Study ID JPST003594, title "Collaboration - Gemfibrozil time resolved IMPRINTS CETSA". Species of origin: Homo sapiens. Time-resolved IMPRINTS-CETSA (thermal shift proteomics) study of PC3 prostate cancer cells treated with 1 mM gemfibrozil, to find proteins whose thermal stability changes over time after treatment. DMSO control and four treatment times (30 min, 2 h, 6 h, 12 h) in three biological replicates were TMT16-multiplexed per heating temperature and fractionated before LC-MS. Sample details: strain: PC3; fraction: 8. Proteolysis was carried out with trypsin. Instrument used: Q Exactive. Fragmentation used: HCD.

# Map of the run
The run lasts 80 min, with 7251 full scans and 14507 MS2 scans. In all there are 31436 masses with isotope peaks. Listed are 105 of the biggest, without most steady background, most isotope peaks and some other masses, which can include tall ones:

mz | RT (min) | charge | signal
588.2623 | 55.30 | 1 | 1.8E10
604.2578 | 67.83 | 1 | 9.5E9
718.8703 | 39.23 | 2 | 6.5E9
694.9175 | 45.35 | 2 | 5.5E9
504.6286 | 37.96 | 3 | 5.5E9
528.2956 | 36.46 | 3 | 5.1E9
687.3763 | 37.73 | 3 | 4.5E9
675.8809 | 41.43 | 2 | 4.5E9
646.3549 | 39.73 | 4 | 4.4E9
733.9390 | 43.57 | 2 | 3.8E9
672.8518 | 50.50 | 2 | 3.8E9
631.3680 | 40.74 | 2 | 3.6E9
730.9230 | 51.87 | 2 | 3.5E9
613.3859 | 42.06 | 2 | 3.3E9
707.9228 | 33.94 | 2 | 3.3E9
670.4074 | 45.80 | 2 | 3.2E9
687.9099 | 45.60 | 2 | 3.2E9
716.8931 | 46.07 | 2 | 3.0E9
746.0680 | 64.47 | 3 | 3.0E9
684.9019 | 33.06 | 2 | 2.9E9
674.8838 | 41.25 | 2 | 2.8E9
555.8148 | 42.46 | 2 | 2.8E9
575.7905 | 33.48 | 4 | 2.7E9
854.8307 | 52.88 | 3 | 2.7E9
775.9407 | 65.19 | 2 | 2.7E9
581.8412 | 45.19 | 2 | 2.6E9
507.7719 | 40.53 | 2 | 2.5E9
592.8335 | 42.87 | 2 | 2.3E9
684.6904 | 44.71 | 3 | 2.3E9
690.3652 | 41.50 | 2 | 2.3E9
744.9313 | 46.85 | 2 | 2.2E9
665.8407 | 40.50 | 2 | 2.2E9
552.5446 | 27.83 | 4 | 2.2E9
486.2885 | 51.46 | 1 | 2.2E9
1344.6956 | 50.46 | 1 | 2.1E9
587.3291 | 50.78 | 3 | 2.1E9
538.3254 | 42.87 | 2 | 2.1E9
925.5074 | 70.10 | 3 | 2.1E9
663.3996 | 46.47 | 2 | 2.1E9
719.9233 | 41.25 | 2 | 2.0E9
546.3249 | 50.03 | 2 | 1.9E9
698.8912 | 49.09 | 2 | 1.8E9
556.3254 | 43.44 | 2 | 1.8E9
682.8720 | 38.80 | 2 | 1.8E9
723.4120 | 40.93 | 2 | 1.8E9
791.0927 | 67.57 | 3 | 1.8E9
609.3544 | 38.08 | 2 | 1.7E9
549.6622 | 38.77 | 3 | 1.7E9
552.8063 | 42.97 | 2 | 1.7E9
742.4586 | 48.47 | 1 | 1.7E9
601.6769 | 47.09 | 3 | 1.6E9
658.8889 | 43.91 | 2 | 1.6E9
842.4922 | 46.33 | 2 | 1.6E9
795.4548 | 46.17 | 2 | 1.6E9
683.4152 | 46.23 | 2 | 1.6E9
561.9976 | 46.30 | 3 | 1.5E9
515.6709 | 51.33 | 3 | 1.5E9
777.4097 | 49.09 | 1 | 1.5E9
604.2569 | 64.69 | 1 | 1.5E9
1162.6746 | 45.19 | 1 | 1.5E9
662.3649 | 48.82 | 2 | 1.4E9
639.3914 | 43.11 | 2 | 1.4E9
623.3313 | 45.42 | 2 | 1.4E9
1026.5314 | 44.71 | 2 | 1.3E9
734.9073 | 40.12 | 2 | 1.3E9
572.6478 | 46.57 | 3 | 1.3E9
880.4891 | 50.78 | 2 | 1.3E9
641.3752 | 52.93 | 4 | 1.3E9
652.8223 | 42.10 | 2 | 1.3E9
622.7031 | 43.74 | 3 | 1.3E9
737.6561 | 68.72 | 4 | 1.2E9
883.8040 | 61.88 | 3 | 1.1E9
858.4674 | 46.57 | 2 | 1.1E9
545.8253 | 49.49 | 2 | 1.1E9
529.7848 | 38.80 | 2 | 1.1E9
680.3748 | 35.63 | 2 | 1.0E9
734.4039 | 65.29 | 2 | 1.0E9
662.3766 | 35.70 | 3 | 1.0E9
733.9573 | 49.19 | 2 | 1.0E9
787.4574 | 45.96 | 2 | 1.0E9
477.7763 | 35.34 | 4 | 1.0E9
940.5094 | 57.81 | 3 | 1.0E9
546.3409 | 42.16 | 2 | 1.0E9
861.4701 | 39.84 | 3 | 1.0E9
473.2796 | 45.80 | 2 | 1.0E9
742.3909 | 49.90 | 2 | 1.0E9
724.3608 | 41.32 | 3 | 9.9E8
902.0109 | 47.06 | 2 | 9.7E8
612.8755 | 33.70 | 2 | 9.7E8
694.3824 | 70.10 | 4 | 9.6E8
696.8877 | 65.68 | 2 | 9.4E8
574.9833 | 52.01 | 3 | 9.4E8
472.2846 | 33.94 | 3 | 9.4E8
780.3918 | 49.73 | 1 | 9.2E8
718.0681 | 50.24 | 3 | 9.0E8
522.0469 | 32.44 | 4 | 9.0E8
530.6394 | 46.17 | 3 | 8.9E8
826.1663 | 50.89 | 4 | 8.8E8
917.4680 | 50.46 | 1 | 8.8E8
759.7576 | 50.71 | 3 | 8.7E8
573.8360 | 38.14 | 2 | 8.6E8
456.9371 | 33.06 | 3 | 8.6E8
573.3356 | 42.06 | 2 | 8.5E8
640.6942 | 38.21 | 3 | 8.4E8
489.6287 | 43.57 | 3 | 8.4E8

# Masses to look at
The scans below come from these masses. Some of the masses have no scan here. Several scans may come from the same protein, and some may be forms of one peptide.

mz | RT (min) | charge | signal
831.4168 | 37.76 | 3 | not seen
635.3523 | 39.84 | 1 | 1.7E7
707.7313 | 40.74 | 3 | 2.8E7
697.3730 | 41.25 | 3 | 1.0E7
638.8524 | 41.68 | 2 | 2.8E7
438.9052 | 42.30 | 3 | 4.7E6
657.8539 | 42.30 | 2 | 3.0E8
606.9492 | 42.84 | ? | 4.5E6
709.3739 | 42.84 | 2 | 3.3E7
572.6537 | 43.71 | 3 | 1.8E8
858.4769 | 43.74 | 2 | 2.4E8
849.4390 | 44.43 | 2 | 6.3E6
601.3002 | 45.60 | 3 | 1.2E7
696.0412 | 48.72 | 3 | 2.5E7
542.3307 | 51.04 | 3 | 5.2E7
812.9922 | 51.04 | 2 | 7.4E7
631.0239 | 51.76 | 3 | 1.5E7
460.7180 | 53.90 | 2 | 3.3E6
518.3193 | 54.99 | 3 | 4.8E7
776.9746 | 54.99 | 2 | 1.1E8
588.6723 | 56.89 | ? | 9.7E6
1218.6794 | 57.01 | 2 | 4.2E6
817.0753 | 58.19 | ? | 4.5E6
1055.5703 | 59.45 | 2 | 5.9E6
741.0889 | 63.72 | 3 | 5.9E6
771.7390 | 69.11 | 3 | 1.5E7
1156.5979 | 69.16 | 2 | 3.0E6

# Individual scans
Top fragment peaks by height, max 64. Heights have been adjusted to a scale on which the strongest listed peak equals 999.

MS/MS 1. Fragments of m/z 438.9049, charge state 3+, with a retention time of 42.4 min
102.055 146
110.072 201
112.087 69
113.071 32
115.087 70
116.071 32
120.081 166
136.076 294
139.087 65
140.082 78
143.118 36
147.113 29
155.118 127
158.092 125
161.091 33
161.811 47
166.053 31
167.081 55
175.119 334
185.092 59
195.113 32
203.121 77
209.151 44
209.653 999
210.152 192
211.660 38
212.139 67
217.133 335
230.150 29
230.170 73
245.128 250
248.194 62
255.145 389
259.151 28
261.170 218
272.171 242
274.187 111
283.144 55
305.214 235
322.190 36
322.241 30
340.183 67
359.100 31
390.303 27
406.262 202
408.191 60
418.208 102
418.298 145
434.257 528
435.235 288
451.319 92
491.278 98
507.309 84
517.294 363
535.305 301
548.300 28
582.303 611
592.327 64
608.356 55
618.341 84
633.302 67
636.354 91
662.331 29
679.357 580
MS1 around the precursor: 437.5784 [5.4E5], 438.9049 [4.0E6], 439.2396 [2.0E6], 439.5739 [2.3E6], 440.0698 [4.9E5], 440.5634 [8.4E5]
Peaks accounted for:
582.303  y4
679.357  y5
434.257  b1
255.145  y2-NH3
517.294  b2-H2O
217.133  int(PF-CO)
175.119  y1
535.305  b2
136.076  Imm-Y
435.235  y3
245.128  int(PF)
272.171  y2
305.214  cleaved tag
406.262  a1
120.081  Imm-F
102.055  Imm-E
158.092  y1-NH3
418.208  y3-NH3
636.354  b3
618.341  b3-H2O
507.309  a2
112.087  Imm-R-NH3
340.183  y5++
408.191  int(PFY)
283.144  y4-NH3++
608.356  a3
662.331  y5-NH3
Likeliest peptide: [TMTpro]-ETTPFYPR (very high)

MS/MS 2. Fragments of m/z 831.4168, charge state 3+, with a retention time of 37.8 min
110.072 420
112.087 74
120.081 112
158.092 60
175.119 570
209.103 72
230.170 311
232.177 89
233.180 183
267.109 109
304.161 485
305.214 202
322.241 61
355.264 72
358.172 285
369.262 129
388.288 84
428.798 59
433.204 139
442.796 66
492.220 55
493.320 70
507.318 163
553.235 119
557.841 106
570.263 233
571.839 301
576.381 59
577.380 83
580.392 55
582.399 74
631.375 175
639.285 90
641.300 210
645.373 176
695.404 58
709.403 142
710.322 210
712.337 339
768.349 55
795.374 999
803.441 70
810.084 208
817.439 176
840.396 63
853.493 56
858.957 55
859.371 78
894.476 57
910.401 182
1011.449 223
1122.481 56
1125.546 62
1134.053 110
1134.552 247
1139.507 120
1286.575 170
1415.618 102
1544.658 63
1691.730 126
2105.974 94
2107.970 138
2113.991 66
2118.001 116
Peaks accounted for:
795.374  y7-CH4SO
175.119  y1
304.161  y2
110.072  Imm-H
712.337  y6
571.839  b4++
570.263  y4
1011.449  y9-CH4SO
641.300  y5
810.084  parent-CH4SO+++
305.214  cleaved tag
910.401  y8-CH4SO
645.373  b5++
817.439  b8++
1286.575  y11-CH4SO
507.318  b3++
709.403  b6++
433.204  y3
369.262  b1++
1691.730  y14-CH4SO
1139.507  y10-CH4SO
553.235  y4-NH3
120.081  Imm-F
1415.618  y12-CH4SO
859.371  y7
112.087  Imm-R-NH3
442.796  b2++
1544.658  y13-CH4SO
158.092  y1-NH3
Likeliest peptide: [TMTpro]-K[TMTpro]FEEFQTDM[Oxidation]AAHEER (very high)

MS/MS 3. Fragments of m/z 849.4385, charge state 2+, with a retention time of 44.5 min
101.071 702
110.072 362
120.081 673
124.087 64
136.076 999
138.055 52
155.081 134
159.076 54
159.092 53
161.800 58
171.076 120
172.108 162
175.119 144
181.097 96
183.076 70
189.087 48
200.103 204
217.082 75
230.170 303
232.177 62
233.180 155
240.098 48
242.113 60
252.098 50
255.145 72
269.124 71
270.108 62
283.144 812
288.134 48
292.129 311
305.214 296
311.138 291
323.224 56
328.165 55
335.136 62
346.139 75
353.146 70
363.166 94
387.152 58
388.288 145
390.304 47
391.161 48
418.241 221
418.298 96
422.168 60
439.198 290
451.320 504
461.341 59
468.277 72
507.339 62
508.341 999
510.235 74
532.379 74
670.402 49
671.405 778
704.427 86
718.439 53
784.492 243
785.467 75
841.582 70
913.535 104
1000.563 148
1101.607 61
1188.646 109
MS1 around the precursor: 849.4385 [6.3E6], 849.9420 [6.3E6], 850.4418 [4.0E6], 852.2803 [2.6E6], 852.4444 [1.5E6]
Peaks accounted for:
136.076  Imm-Y
508.341  y2
283.144  a2
671.405  y3
101.071  Imm-Q
120.081  Imm-F
451.320  y1
292.129  int(YQ)
305.214  cleaved tag
311.138  b2
439.198  b3
784.492  y4
200.103  int(QA)
172.108  int(QA-CO)
1000.563  y6
171.076  int(ST-H2O)
1188.646  y8
913.535  y5
363.166  int(YQA)
217.082  int(SE)
510.235  b4
1101.607  y7
422.168  b3-NH3
159.076  int(AS)
189.087  int(ST)
Likeliest peptide: FYQASTSELYGK[TMTpro] (very high)

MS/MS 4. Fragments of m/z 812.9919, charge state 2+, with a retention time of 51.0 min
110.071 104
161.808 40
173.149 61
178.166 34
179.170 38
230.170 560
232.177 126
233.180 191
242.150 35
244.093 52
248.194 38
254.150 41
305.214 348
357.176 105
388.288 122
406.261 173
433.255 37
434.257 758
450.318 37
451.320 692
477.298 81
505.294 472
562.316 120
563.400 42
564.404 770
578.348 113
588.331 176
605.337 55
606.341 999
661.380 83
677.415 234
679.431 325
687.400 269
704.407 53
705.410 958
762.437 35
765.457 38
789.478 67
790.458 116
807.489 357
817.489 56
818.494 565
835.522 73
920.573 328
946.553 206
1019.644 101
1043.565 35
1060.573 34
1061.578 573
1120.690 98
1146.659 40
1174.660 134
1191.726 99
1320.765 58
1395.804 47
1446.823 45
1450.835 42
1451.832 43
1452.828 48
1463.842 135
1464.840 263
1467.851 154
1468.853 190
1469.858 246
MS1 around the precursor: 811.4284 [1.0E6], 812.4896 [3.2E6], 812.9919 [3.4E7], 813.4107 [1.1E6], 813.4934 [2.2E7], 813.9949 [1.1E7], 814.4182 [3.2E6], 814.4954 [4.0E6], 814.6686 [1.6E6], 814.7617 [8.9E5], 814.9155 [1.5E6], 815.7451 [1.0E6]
Peaks accounted for:
606.341  b3
705.410  b4
564.404  y2
434.257  b1
451.320  y1
1061.578  b7
818.494  b5
505.294  b2
807.489  y4
305.214  cleaved tag
920.573  y5
679.431  y3
687.400  b4-H2O
677.415  a4
946.553  b6
588.331  b3-H2O
406.261  a1
1174.660  b8
790.458  y4-NH3
578.348  a3
357.176  int(IQD)
1019.644  y6
1191.726  y8
1120.690  y7
477.298  a2
789.478  y4-H2O
244.093  int(QD)
1043.565  b7-H2O
242.150  int(IQ)
Likeliest peptide: [TMTpro]-EATVIQDLK[TMTpro] (very high)

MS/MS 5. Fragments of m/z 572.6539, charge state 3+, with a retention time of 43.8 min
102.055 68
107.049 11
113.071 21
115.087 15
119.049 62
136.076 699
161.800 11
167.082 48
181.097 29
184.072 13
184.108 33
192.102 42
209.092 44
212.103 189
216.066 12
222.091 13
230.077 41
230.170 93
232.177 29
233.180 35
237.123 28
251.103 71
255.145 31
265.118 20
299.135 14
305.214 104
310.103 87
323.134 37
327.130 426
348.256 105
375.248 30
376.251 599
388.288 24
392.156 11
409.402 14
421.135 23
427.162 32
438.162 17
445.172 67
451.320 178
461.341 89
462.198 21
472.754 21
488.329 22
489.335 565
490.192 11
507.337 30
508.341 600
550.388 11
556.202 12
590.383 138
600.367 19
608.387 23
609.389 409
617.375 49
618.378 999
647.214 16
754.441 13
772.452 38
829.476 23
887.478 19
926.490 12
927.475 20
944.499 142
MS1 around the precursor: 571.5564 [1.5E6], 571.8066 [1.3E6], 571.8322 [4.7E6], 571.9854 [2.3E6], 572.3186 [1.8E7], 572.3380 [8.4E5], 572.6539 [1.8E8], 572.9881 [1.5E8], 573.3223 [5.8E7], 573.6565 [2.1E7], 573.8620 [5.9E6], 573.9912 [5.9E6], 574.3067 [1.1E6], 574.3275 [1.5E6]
Peaks accounted for:
618.378  b3
136.076  Imm-Y
508.341  y2
376.251  b1
489.335  b2
327.130  int(PND)
609.389  y3
212.103  int(PN)
451.320  y1
944.499  b6
590.383  a3
348.256  a1
305.214  cleaved tag
461.341  a2
102.055  Imm-E
230.077  int(ND)
772.452  y4
184.108  int(PN-CO)
237.123  int(YT-CO)
829.476  b5
927.475  b6-NH3
265.118  int(YT)
887.478  y5
600.367  b3-H2O
754.441  y4-H2O
926.490  b6-H2O
490.192  int(PNDY)
Likeliest peptide: [TMTpro]-AIEPNDYTGK[TMTpro] (very high)

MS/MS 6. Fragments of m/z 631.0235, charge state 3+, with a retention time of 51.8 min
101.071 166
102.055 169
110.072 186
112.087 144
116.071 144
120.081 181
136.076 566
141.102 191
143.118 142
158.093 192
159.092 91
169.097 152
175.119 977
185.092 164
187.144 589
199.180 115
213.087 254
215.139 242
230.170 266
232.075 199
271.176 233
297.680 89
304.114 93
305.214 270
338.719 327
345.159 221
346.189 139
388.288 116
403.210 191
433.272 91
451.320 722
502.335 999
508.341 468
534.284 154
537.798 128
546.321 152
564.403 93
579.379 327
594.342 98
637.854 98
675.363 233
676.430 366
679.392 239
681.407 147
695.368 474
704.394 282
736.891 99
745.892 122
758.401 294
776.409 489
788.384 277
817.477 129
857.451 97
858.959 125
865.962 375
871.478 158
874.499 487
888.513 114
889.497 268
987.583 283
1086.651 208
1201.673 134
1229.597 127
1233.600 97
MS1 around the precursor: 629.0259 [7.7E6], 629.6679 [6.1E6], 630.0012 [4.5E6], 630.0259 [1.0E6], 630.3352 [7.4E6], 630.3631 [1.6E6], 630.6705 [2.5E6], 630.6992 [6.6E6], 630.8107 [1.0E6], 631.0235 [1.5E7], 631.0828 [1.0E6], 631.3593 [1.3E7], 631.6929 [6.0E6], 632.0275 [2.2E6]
Peaks accounted for:
502.335  y4
175.119  y1
874.499  y8
695.368  b10++
987.583  y9
704.394  y6
788.384  b4-NH3
305.214  cleaved tag
679.392  y12++
271.176  y2-NH3
1086.651  y10
158.093  y1-NH3
403.210  b4++
534.284  b2
112.087  Imm-R-NH3
1201.673  y11
817.477  y7
537.798  b7++
745.892  b11++
736.891  b11-H2O++
637.854  b9++
594.342  b8++
304.114  int(SDT)
Likeliest peptide: [TMTpro]-NDRDVLGISDTLIR (very high)

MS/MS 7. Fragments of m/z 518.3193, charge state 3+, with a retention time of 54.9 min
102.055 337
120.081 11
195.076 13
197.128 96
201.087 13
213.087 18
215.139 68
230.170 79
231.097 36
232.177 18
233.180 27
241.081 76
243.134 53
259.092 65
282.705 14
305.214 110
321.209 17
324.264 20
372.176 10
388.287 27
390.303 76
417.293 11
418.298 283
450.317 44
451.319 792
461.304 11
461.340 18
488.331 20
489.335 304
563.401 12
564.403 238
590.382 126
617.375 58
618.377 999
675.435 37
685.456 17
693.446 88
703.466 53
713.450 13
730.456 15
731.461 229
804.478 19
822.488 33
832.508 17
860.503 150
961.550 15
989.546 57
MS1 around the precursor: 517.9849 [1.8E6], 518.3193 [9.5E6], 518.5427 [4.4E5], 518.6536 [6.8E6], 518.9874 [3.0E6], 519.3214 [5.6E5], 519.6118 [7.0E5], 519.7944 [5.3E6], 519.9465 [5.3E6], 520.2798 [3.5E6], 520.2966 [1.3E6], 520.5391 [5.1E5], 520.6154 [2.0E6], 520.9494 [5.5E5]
Peaks accounted for:
618.377  b3
451.319  y1
102.055  Imm-E
489.335  b2
418.298  b1
564.403  y2
731.461  b4
860.503  b5
590.382  a3
305.214  cleaved tag
693.446  y3
390.303  a1
241.081  int(EE-H2O)
215.139  int(EI-CO)
259.092  int(EE)
989.546  b6
703.466  a4
243.134  int(EI)
675.435  y3-H2O
231.097  int(EE-CO)
822.488  y4
804.478  y4-H2O
461.340  a2
832.508  a5
961.550  a6
282.705  y2++
201.087  int(AE)
713.450  b4-H2O
372.176  int(EIE)
Likeliest peptide: [TMTpro]-LAEIEEIK[TMTpro] (very high)

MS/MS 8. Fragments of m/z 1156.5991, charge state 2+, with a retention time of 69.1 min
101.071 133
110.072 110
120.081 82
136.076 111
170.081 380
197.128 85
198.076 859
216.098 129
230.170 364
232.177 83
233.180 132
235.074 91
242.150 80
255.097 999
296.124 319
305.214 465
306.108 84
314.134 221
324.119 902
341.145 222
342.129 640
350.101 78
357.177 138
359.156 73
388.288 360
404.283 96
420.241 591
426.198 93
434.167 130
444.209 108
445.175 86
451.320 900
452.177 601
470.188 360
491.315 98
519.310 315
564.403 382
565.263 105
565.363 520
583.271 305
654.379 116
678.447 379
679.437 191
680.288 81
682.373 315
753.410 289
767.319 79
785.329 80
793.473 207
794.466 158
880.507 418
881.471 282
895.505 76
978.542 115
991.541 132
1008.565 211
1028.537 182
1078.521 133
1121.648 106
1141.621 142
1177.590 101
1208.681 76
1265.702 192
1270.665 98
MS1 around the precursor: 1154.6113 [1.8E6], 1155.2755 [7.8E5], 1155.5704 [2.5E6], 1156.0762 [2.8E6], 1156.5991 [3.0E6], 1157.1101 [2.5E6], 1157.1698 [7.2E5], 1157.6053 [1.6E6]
Peaks accounted for:
420.241  b1
305.214  cleaved tag
564.403  y2
682.373  b3
519.310  b2
753.410  b4
881.471  b5
679.437  y3
1028.537  b6
794.466  y4
1141.621  b7
101.071  Imm-Q
654.379  a3
978.542  y6-CH4SO
136.076  Imm-Y
1270.665  b8
491.315  a2
120.081  Imm-F
895.505  y5
Likeliest peptide: [TMTpro]-DVYAQFLEM[Oxidation]TDDK[TMTpro]L (very high)

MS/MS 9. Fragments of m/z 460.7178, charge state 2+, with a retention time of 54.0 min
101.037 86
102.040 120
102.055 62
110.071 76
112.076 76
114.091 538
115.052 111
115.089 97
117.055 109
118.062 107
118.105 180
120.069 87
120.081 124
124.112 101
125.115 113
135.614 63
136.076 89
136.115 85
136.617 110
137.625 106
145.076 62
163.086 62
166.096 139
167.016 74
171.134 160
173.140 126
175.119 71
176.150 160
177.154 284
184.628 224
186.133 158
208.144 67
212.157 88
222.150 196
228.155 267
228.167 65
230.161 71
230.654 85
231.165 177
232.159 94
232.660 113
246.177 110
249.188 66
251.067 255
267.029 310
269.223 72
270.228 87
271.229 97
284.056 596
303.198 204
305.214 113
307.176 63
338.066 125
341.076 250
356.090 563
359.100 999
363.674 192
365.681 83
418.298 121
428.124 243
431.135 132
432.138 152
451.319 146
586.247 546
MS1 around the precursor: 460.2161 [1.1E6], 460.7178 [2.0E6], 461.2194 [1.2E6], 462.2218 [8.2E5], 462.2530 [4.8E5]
Peaks accounted for: none made
Likeliest peptide: not identified

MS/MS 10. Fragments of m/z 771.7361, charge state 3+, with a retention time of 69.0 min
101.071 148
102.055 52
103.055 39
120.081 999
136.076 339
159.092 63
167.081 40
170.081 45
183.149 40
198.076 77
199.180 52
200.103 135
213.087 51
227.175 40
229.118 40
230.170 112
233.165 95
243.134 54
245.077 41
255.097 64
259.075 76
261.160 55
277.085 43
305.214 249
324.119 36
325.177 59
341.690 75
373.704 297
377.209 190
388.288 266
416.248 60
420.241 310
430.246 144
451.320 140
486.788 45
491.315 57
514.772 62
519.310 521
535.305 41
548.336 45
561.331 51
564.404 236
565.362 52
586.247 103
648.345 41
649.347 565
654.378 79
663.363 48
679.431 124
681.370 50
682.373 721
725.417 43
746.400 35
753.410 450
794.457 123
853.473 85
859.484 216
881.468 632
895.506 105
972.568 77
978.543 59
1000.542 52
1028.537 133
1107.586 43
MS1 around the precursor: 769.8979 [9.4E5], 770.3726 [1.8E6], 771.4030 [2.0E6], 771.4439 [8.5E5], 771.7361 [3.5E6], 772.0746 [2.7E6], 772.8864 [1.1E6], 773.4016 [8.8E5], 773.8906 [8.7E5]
Peaks accounted for:
120.081  Imm-F
682.373  b3
881.468  b5
519.310  b2
753.410  b4
136.076  Imm-Y
420.241  b1
305.214  cleaved tag
564.404  y2
101.071  Imm-Q
200.103  int(AQ)
1028.537  b6
679.431  y3
794.457  y4
895.506  y5
233.165  int(FL-CO)
853.473  a5
654.378  a3
259.075  int(EM[Oxidation]-H2O)
978.543  y6-CH4SO
491.315  a2
261.160  int(FL)
243.134  int(LE)
102.055  Imm-E
1000.542  a6
663.363  int(DDK[TMTpro])
548.336  int(DK[TMTpro])
725.417  a4
1107.586  y7-CH4SO
277.085  int(EM[Oxidation])
Likeliest peptide: [TMTpro]-DVYAQFLEM[Oxidation]TDDK[TMTpro]L at M+1 (very high)

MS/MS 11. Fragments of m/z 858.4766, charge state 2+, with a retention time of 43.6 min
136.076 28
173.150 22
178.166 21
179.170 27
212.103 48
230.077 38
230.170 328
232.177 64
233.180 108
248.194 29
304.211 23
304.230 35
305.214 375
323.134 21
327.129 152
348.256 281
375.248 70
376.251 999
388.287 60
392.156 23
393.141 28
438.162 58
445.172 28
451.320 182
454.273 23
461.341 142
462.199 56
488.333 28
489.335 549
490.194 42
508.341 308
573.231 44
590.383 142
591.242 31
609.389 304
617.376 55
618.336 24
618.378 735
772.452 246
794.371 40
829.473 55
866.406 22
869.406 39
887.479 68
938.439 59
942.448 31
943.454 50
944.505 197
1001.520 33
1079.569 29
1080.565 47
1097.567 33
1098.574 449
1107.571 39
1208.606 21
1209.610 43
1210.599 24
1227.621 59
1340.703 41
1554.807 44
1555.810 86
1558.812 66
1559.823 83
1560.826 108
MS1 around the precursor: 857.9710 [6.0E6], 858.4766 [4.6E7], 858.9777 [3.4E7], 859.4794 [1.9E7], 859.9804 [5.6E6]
The same neutral mass as scan 5, in a different charge state and at about the same time. The peaks in common include that scan's b3, b5, b6, y1, y2, y3, y4 and y5.
Peaks accounted for:
376.251  b1
618.378  b3
489.335  b2
1098.574  y7
305.214  cleaved tag
508.341  y2
609.389  y3
348.256  a1
772.452  y4
944.505  b6
451.320  y1
327.129  int(PND)
461.341  a2
590.383  a3
887.479  y5
1227.621  y8
829.473  b5
212.103  int(PN)
1080.565  y7-H2O
1209.610  y8-H2O
490.194  int(PNDY)
1340.703  y9
1107.571  b7
230.077  int(ND)
1001.520  y6
591.242  int(PNDYT)
1079.569  a7
393.141  int(NDY)
136.076  Imm-Y
1210.599  y8-NH3
1208.606  b8
Likeliest peptide: [TMTpro]-AIEPNDYTGK[TMTpro] (very high)

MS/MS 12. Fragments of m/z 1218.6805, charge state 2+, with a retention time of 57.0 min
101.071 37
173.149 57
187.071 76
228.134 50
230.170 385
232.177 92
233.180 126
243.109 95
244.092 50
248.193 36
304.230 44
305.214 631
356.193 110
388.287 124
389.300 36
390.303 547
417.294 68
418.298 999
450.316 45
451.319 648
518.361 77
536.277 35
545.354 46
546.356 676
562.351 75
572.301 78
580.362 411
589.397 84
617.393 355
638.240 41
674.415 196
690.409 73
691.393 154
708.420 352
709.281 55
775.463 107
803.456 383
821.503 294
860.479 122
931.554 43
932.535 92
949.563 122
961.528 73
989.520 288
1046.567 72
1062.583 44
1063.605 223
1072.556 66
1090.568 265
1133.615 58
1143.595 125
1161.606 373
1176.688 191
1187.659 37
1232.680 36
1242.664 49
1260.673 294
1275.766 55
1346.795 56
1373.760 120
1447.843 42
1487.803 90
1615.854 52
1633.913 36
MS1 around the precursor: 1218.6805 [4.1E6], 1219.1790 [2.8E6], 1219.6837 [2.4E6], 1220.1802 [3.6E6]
Peaks accounted for:
418.298  b1
546.356  b2
451.319  y1
305.214  cleaved tag
390.303  a1
580.362  y2
803.456  b5
1161.606  b9
617.393  b3
708.420  y3
1260.673  b10
821.503  y4
989.520  b7
1090.568  b8
1063.605  y6
674.415  b4
1176.688  y7
691.393  y3-NH3
1143.595  b9-H2O
949.563  y5
860.479  b6
1373.760  b11
356.193  int(LNQ)
775.463  a5
243.109  int(NQ)
932.535  y5-NH3
1487.803  b12
589.397  a3
518.361  a2
187.071  int(GE)
562.351  y2-H2O
961.528  a7
690.409  y3-H2O
1072.556  b8-H2O
1133.615  a9
1346.795  y9
1275.766  y8
1615.854  b13
244.092  int(GEG)
228.134  int(LN)
1242.664  b10-H2O
931.554  y5-H2O
1447.843  y10
101.071  Imm-Q
1232.680  a10
1633.913  y12
Likeliest peptide: [TMTpro]-IQAGEGETAVLNQLQEK[TMTpro] (very high)

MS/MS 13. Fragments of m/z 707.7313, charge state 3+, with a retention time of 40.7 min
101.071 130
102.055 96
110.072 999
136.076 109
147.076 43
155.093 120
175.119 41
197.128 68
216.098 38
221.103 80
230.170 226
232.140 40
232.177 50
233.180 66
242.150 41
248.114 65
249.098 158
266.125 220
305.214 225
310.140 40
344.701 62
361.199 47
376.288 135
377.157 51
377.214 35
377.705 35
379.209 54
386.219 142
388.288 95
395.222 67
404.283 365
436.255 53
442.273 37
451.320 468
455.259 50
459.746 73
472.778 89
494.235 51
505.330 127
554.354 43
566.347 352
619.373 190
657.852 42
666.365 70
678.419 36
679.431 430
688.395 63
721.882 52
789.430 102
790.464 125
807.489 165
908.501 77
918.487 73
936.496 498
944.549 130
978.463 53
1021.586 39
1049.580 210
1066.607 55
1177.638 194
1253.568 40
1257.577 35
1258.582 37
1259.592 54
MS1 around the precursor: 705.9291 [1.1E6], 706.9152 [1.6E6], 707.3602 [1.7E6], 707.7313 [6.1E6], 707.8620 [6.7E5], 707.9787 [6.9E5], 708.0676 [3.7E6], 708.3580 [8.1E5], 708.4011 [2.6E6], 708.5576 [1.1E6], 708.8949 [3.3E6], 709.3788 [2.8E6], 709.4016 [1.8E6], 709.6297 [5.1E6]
Peaks accounted for:
110.072  Imm-H
936.496  b6
451.320  y1
679.431  y3
404.283  b1
566.347  y2
305.214  cleaved tag
266.125  int(QH)
1049.580  b7
1177.638  b8
619.373  b3
807.489  y4
376.288  a1
101.071  Imm-Q
944.549  y5
505.330  b2
790.464  y4-NH3
102.055  Imm-E
472.778  y5++
908.501  a6
918.487  b6-H2O
688.395  b4-H2O
379.209  int(LQH)
721.882  b10++
494.235  int(HQLD)
657.852  b9++
242.150  int(LQ)
1021.586  a7
216.098  int(TN)
Likeliest peptide: [TMTpro]-VTNSTELQHQLDK[TMTpro] (very high)

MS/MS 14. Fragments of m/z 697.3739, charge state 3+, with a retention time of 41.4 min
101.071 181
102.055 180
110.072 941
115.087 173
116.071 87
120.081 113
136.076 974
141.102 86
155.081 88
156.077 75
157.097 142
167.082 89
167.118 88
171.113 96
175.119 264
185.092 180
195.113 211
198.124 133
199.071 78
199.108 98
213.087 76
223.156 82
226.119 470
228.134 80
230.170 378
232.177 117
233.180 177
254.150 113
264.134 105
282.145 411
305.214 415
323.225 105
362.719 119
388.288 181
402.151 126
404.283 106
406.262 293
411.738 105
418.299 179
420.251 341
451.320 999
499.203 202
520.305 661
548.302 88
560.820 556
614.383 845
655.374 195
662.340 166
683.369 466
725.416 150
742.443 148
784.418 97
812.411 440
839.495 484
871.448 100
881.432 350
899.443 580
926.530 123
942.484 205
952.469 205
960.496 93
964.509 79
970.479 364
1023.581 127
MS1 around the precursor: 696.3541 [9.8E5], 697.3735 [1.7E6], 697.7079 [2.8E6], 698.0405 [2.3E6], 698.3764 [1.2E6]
Peaks accounted for:
451.320  y1
136.076  Imm-Y
614.383  y2
520.305  b2
899.443  b5
560.820  y7++
839.495  y4
226.119  int(PQ)
683.369  b3
812.411  b4
305.214  cleaved tag
282.145  int(PPS)
970.479  b6
881.432  b5-H2O
420.251  y4++
406.262  b1
195.113  int(PP)
942.484  a6
952.469  b6-H2O
655.374  a3
101.071  Imm-Q
102.055  Imm-E
185.092  int(PS)
725.416  y3-NH3
742.443  y3
157.097  int(PS-CO)
198.124  int(PQ-CO)
1023.581  y6
926.530  y5
264.134  int(PPS-H2O)
411.738  y4-NH3++
871.448  a5
784.418  a4
167.082  int(PS-H2O)
167.118  int(PP-CO)
Likeliest peptide: [TMTpro]-TNYESAPPSPQYK[TMTpro] (very high)

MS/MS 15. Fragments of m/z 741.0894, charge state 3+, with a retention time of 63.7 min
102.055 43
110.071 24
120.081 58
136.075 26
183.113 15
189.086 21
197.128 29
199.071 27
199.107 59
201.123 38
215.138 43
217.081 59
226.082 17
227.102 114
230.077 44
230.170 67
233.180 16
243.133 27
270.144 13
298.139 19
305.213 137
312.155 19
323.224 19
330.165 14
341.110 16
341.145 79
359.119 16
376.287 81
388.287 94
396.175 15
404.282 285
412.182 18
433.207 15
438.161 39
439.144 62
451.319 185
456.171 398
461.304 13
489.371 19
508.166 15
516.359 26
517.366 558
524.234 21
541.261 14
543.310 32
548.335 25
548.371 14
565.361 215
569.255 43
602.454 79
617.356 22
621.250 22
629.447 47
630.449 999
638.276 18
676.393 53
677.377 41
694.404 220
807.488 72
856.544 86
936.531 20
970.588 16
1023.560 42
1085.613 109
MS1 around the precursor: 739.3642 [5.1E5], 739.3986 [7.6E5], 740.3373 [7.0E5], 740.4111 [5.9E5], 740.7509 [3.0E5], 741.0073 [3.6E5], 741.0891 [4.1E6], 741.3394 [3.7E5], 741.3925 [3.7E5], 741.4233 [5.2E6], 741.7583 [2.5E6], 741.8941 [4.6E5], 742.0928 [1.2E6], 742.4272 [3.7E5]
Peaks accounted for:
630.449  b3
517.366  b2
456.171  int(PEND)
404.282  b1
694.404  y3
565.361  y2
451.319  y1
305.213  cleaved tag
227.102  int(PE)
1085.613  b7
856.544  b5
376.287  a1
341.145  int(PEN)
602.454  a3
807.488  y4
199.107  int(PE-CO)
217.081  int(SE)
676.393  y3-H2O
230.077  int(ND)
569.255  int(PENDL)
215.138  int(EI-CO)
102.055  Imm-E
1023.560  y6
677.377  y3-NH3
201.123  int(LS)
199.071  int(SE-H2O)
243.133  int(EI)
548.335  y2-NH3
189.086  int(SE-CO)
936.531  y5
312.155  int(LSE-H2O)
489.371  a2
341.110  int(END-H2O)
359.119  int(END)
970.588  b6
183.113  int(LS-H2O)
330.165  int(LSE)
Likeliest peptide: [TMTpro]-VLLPENDLSEIENK[TMTpro] (very high)

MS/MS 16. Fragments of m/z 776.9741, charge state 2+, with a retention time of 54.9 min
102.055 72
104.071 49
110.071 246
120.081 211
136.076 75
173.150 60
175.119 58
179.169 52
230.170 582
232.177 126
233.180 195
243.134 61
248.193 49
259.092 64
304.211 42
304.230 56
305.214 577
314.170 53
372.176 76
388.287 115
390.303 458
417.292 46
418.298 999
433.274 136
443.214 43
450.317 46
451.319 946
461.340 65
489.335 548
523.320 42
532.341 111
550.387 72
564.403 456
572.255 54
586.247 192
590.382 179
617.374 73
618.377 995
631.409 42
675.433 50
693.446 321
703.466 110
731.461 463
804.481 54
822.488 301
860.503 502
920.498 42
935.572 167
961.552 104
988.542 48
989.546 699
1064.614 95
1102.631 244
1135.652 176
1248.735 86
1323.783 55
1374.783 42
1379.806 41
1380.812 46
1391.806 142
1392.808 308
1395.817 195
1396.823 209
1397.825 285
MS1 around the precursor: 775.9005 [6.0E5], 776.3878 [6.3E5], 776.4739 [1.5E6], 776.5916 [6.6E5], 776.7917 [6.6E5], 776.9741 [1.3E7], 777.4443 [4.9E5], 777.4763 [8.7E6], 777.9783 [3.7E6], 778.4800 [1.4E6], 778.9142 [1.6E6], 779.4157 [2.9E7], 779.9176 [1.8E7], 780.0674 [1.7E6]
Same neutral mass as scan 7, in a different charge state and at about the same time. Recurring here: scan 7's b3, b4, b5, b6, y1, y2, y3 and y4.
Peaks accounted for:
418.298  b1
618.377  b3
451.319  y1
989.546  b6
305.214  cleaved tag
489.335  b2
860.503  b5
731.461  b4
390.303  a1
564.403  y2
693.446  y3
822.488  y4
1102.631  b7
590.382  a3
1135.652  y7
935.572  y5
703.466  a4
961.552  a6
1064.614  y6
372.176  int(EIE)
102.055  Imm-E
461.340  a2
259.092  int(EE)
243.134  int(EI)
804.481  y4-H2O
314.170  int(AEI)
675.433  y3-H2O
443.214  int(AEIE)
Likeliest peptide: [TMTpro]-LAEIEEIK[TMTpro] (very high)

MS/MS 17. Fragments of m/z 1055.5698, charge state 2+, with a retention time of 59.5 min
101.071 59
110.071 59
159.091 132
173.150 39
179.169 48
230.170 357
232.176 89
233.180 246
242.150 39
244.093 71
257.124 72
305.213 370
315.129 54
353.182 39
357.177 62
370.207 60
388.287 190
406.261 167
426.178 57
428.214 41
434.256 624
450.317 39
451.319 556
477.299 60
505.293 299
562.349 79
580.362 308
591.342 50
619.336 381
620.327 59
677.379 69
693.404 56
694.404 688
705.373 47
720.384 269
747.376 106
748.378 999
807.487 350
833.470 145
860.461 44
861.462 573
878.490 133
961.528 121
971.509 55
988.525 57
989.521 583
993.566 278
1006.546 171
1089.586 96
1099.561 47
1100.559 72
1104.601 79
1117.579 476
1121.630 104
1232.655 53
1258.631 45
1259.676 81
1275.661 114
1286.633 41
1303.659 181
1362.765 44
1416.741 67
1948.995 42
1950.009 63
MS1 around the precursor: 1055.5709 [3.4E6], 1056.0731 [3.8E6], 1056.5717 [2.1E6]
Peaks accounted for:
748.378  b4
694.404  y3
434.256  b1
989.521  b6
861.462  b5
451.319  y1
1117.579  b7
619.336  b3
305.213  cleaved tag
807.487  y4
580.362  y2
505.293  b2
993.566  y5
720.384  a4
1303.659  b8
406.261  a1
833.470  a5
159.091  Imm-W
961.528  a6
1275.661  a8
1121.630  y6
1089.586  a7
1104.601  y6-NH3
562.349  y2-H2O
1100.559  b7-NH3
257.124  int(QQ)
244.093  int(NE)
677.379  y3-NH3
1416.741  b9
357.177  int(NEL)
477.299  a2
370.207  int(LQQ)
101.071  Imm-Q
971.509  b6-H2O
315.129  int(ANE)
1232.655  y7-NH3
591.342  a3
1099.561  b7-H2O
1362.765  y8
1286.633  b8-NH3
428.214  int(ANEL)
242.150  int(LQ)
Likeliest peptide: [TMTpro]-EANELQQWINEK[TMTpro] (very high)

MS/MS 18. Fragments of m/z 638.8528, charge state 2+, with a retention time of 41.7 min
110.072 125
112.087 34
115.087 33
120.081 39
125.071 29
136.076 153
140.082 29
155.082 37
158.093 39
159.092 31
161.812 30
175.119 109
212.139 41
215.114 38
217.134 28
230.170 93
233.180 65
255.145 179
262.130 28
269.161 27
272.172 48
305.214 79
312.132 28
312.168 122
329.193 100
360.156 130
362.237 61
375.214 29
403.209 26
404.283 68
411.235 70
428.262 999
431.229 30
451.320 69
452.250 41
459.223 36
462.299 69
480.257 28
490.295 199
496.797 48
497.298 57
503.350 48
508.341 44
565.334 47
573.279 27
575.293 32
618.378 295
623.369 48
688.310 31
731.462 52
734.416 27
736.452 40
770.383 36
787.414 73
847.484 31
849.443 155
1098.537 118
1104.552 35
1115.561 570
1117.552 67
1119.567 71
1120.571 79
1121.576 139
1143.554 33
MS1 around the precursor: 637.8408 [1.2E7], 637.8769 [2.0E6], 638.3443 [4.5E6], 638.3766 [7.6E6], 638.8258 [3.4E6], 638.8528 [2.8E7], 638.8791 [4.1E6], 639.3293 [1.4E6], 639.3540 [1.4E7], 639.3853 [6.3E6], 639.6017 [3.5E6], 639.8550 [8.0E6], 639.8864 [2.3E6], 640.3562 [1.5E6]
Peaks accounted for:
428.262  y4
490.295  b2
255.145  y2-NH3
849.443  b5
360.156  int(PFD)
312.168  y3-NH3
175.119  y1
329.193  y3
305.214  cleaved tag
787.414  y7
411.235  y4-NH3
462.299  a2
362.237  b1
272.172  y2
158.093  y1-NH3
120.081  Imm-F
155.082  int(GP)
459.223  int(PFDV)
770.383  y7-NH3
112.087  Imm-R-NH3
734.416  b4
Likeliest peptide: [TMTpro]-GQPFDVGPR (very high)

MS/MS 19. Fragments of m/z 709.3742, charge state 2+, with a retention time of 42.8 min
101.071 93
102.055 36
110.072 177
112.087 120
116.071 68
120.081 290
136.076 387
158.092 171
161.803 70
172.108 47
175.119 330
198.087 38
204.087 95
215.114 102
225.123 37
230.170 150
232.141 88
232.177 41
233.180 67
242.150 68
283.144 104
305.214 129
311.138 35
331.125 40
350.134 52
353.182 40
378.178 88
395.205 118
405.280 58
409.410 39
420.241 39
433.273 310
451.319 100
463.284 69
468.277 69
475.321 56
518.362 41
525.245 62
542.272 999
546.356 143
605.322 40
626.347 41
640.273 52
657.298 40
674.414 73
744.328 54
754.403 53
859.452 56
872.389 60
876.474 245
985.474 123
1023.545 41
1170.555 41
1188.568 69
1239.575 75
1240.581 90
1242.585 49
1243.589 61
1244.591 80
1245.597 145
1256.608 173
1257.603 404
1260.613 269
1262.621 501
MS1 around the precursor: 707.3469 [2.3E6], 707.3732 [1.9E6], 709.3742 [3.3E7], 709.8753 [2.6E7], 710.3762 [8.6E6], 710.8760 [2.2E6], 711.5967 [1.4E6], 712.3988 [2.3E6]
Peaks accounted for:
542.272  y4
136.076  Imm-Y
175.119  y1
433.273  b1
120.081  Imm-F
876.474  b5
158.092  y1-NH3
546.356  b2
305.214  cleaved tag
985.474  y8
112.087  Imm-R-NH3
395.205  y3
283.144  int(FY-CO)
215.114  y2-NH3
101.071  Imm-Q
232.141  y2
378.178  y3-NH3
674.414  b3
242.150  int(LQ)
525.245  y4-NH3
872.389  y7
405.280  a1
859.452  b5-NH3
744.328  y6
350.134  int(SDF)
640.273  y5-NH3
1023.545  b6
518.362  a2
331.125  int(QSD)
657.298  y5
311.138  int(FY)
Likeliest peptide: [TMTpro]-QLQSDFYGR (very high)

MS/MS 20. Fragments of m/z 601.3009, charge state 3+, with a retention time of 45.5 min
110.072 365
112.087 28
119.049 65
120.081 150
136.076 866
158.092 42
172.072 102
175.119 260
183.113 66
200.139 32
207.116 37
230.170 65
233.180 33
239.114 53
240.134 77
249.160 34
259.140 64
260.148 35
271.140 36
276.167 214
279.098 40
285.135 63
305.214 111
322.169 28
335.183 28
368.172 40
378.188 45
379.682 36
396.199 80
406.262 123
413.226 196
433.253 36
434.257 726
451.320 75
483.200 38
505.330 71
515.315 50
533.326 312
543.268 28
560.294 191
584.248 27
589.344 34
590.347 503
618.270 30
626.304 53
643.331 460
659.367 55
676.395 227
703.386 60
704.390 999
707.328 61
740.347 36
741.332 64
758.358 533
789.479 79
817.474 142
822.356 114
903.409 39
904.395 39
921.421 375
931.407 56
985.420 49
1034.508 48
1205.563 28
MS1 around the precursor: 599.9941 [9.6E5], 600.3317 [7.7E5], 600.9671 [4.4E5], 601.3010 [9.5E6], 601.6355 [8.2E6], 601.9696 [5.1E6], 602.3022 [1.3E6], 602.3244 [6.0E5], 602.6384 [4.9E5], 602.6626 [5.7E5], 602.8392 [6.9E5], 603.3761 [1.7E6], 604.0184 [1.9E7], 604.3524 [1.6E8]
Peaks accounted for:
704.390  b4
136.076  Imm-Y
434.257  b1
758.358  y6-CH4SO
590.347  b3
643.331  y5-CH4SO
921.421  y7-CH4SO
110.072  Imm-H
533.326  b2
175.119  y1
676.395  a4
276.167  y2
413.226  y3
560.294  y4
120.081  Imm-F
817.474  b5
406.262  a1
822.356  y6
305.214  cleaved tag
172.072  int(GN)
396.199  y3-NH3
789.479  a5
505.330  a2
259.140  y2-NH3
285.135  int(FH)
707.328  y5
239.114  int(HT)
515.315  b2-H2O
985.420  y7
1034.508  y8-CH4SO
158.092  y1-NH3
279.098  int(YD)
207.116  y3++
271.140  int(VGN)
543.268  y4-NH3
1205.563  y10-CH4SO
112.087  Imm-R-NH3
Likeliest peptide: [TMTpro]-EVGNLYDM[Oxidation]FHTR (very high)

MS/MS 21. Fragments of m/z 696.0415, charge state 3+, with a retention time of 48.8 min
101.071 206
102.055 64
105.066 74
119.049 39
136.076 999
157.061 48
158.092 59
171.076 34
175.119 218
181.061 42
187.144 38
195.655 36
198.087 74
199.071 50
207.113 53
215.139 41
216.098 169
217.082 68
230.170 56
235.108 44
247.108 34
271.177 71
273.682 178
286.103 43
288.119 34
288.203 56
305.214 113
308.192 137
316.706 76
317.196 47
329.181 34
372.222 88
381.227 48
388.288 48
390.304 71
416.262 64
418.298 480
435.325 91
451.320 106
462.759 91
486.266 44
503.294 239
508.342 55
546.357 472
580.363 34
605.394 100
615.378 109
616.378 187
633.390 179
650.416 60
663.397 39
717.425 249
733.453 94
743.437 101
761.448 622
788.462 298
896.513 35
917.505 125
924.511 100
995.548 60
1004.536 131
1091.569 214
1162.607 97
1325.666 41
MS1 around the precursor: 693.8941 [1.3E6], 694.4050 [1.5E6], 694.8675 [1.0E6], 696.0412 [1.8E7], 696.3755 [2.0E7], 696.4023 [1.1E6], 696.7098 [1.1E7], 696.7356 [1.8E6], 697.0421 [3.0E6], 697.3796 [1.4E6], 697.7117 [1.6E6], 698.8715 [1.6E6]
Peaks accounted for:
136.076  Imm-Y
761.448  b4
418.298  b1
546.357  b2
788.462  y7
717.425  y6
503.294  y4
175.119  y1
1091.569  y10
101.071  Imm-Q
616.378  y5
633.390  b3
216.098  int(QS)
1004.536  y9
917.505  y8
305.214  cleaved tag
615.378  b3-H2O
743.437  b4-H2O
924.511  b5
605.394  a3
1162.607  y11
733.453  a4
198.087  int(QS-H2O)
271.177  y2-NH3
390.304  a1
217.082  int(SE)
416.262  y3
102.055  Imm-E
995.548  b6
158.092  y1-NH3
288.203  y2
207.113  int(YA-CO)
199.071  int(SE-H2O)
486.266  y4-NH3
235.108  int(YA)
1325.666  y12
215.139  int(TI)
187.144  int(TI-CO)
896.513  a5
288.119  int(SEA)
329.181  int(ISQ)
Likeliest peptide: [TMTpro]-LQSQYASSEATISQLR (very high)

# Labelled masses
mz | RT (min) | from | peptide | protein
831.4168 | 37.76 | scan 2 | [TMTpro]-K[TMTpro]FEEFQTDM[Oxidation]AAHEER | SPTAN1
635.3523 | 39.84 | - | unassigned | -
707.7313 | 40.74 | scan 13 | [TMTpro]-VTNSTELQHQLDK[TMTpro] | EEA1
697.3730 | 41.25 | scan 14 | [TMTpro]-TNYESAPPSPQYK[TMTpro] | GGCT
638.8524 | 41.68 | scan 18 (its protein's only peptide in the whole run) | [TMTpro]-GQPFDVGPR | MAPK3 (rests on one peptide)
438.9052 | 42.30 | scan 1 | [TMTpro]-ETTPFYPR | GMDS
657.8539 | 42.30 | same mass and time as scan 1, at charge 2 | [TMTpro]-ETTPFYPR | GMDS
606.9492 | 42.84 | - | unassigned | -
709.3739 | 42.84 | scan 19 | [TMTpro]-QLQSDFYGR | EEA1
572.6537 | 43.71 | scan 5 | [TMTpro]-AIEPNDYTGK[TMTpro] | GGCT
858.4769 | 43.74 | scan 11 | [TMTpro]-AIEPNDYTGK[TMTpro] | GGCT
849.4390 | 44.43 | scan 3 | FYQASTSELYGK[TMTpro] | GMDS
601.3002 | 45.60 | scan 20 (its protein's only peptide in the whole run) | [TMTpro]-EVGNLYDM[Oxidation]FHTR | SAMHD1 (rests on one peptide)
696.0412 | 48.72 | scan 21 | [TMTpro]-LQSQYASSEATISQLR | EEA1
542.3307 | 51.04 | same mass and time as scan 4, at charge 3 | [TMTpro]-EATVIQDLK[TMTpro] | EEA1
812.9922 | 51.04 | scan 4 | [TMTpro]-EATVIQDLK[TMTpro] | EEA1
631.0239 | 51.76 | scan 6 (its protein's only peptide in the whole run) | [TMTpro]-NDRDVLGISDTLIR | CTH (rests on one peptide)
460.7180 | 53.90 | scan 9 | unassigned | -
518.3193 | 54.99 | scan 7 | [TMTpro]-LAEIEEIK[TMTpro] | EEA1
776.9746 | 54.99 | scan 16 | [TMTpro]-LAEIEEIK[TMTpro] | EEA1
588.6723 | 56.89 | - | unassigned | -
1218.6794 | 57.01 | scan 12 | [TMTpro]-IQAGEGETAVLNQLQEK[TMTpro] | EEA1
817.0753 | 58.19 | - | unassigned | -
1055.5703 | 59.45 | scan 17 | [TMTpro]-EANELQQWINEK[TMTpro] | SPTAN1
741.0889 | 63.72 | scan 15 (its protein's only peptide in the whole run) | [TMTpro]-VLLPENDLSEIENK[TMTpro] | SERPINB7 (rests on one peptide)
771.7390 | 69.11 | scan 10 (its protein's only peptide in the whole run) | [TMTpro]-DVYAQFLEM[Oxidation]TDDK[TMTpro]L at M+1 | WDR45B (rests on one peptide)
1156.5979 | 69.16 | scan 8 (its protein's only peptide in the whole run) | [TMTpro]-DVYAQFLEM[Oxidation]TDDK[TMTpro]L | WDR45B (rests on one peptide)

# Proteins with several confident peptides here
- Scans 1 and 3: 2 peptides of GDP-mannose 4,6 dehydratase (GMDS, O60547). These scans cover residues 150-161 and 169-176 of its 372 residues.
- Scans 2 and 17: 2 peptides of Spectrin alpha chain, non-erythrocytic 1 (SPTAN1, Q13813). These scans cover residues 190-204 and 1099-1110 of its 2472 residues.
- Scans 4, 7, 12, 13, 16, 19 and 21: 6 peptides of Early endosome antigen 1 (EEA1, Q15075). These scans cover residues 203-211, 258-273, 473-485, 553-569, 1030-1038 and 1126-1133 of its 1411 residues.
- Scans 5, 11 and 14: 2 peptides of Gamma-glutamylcyclotransferase (GGCT, O75223). These scans cover residues 128-140 and 162-171 of its 188 residues.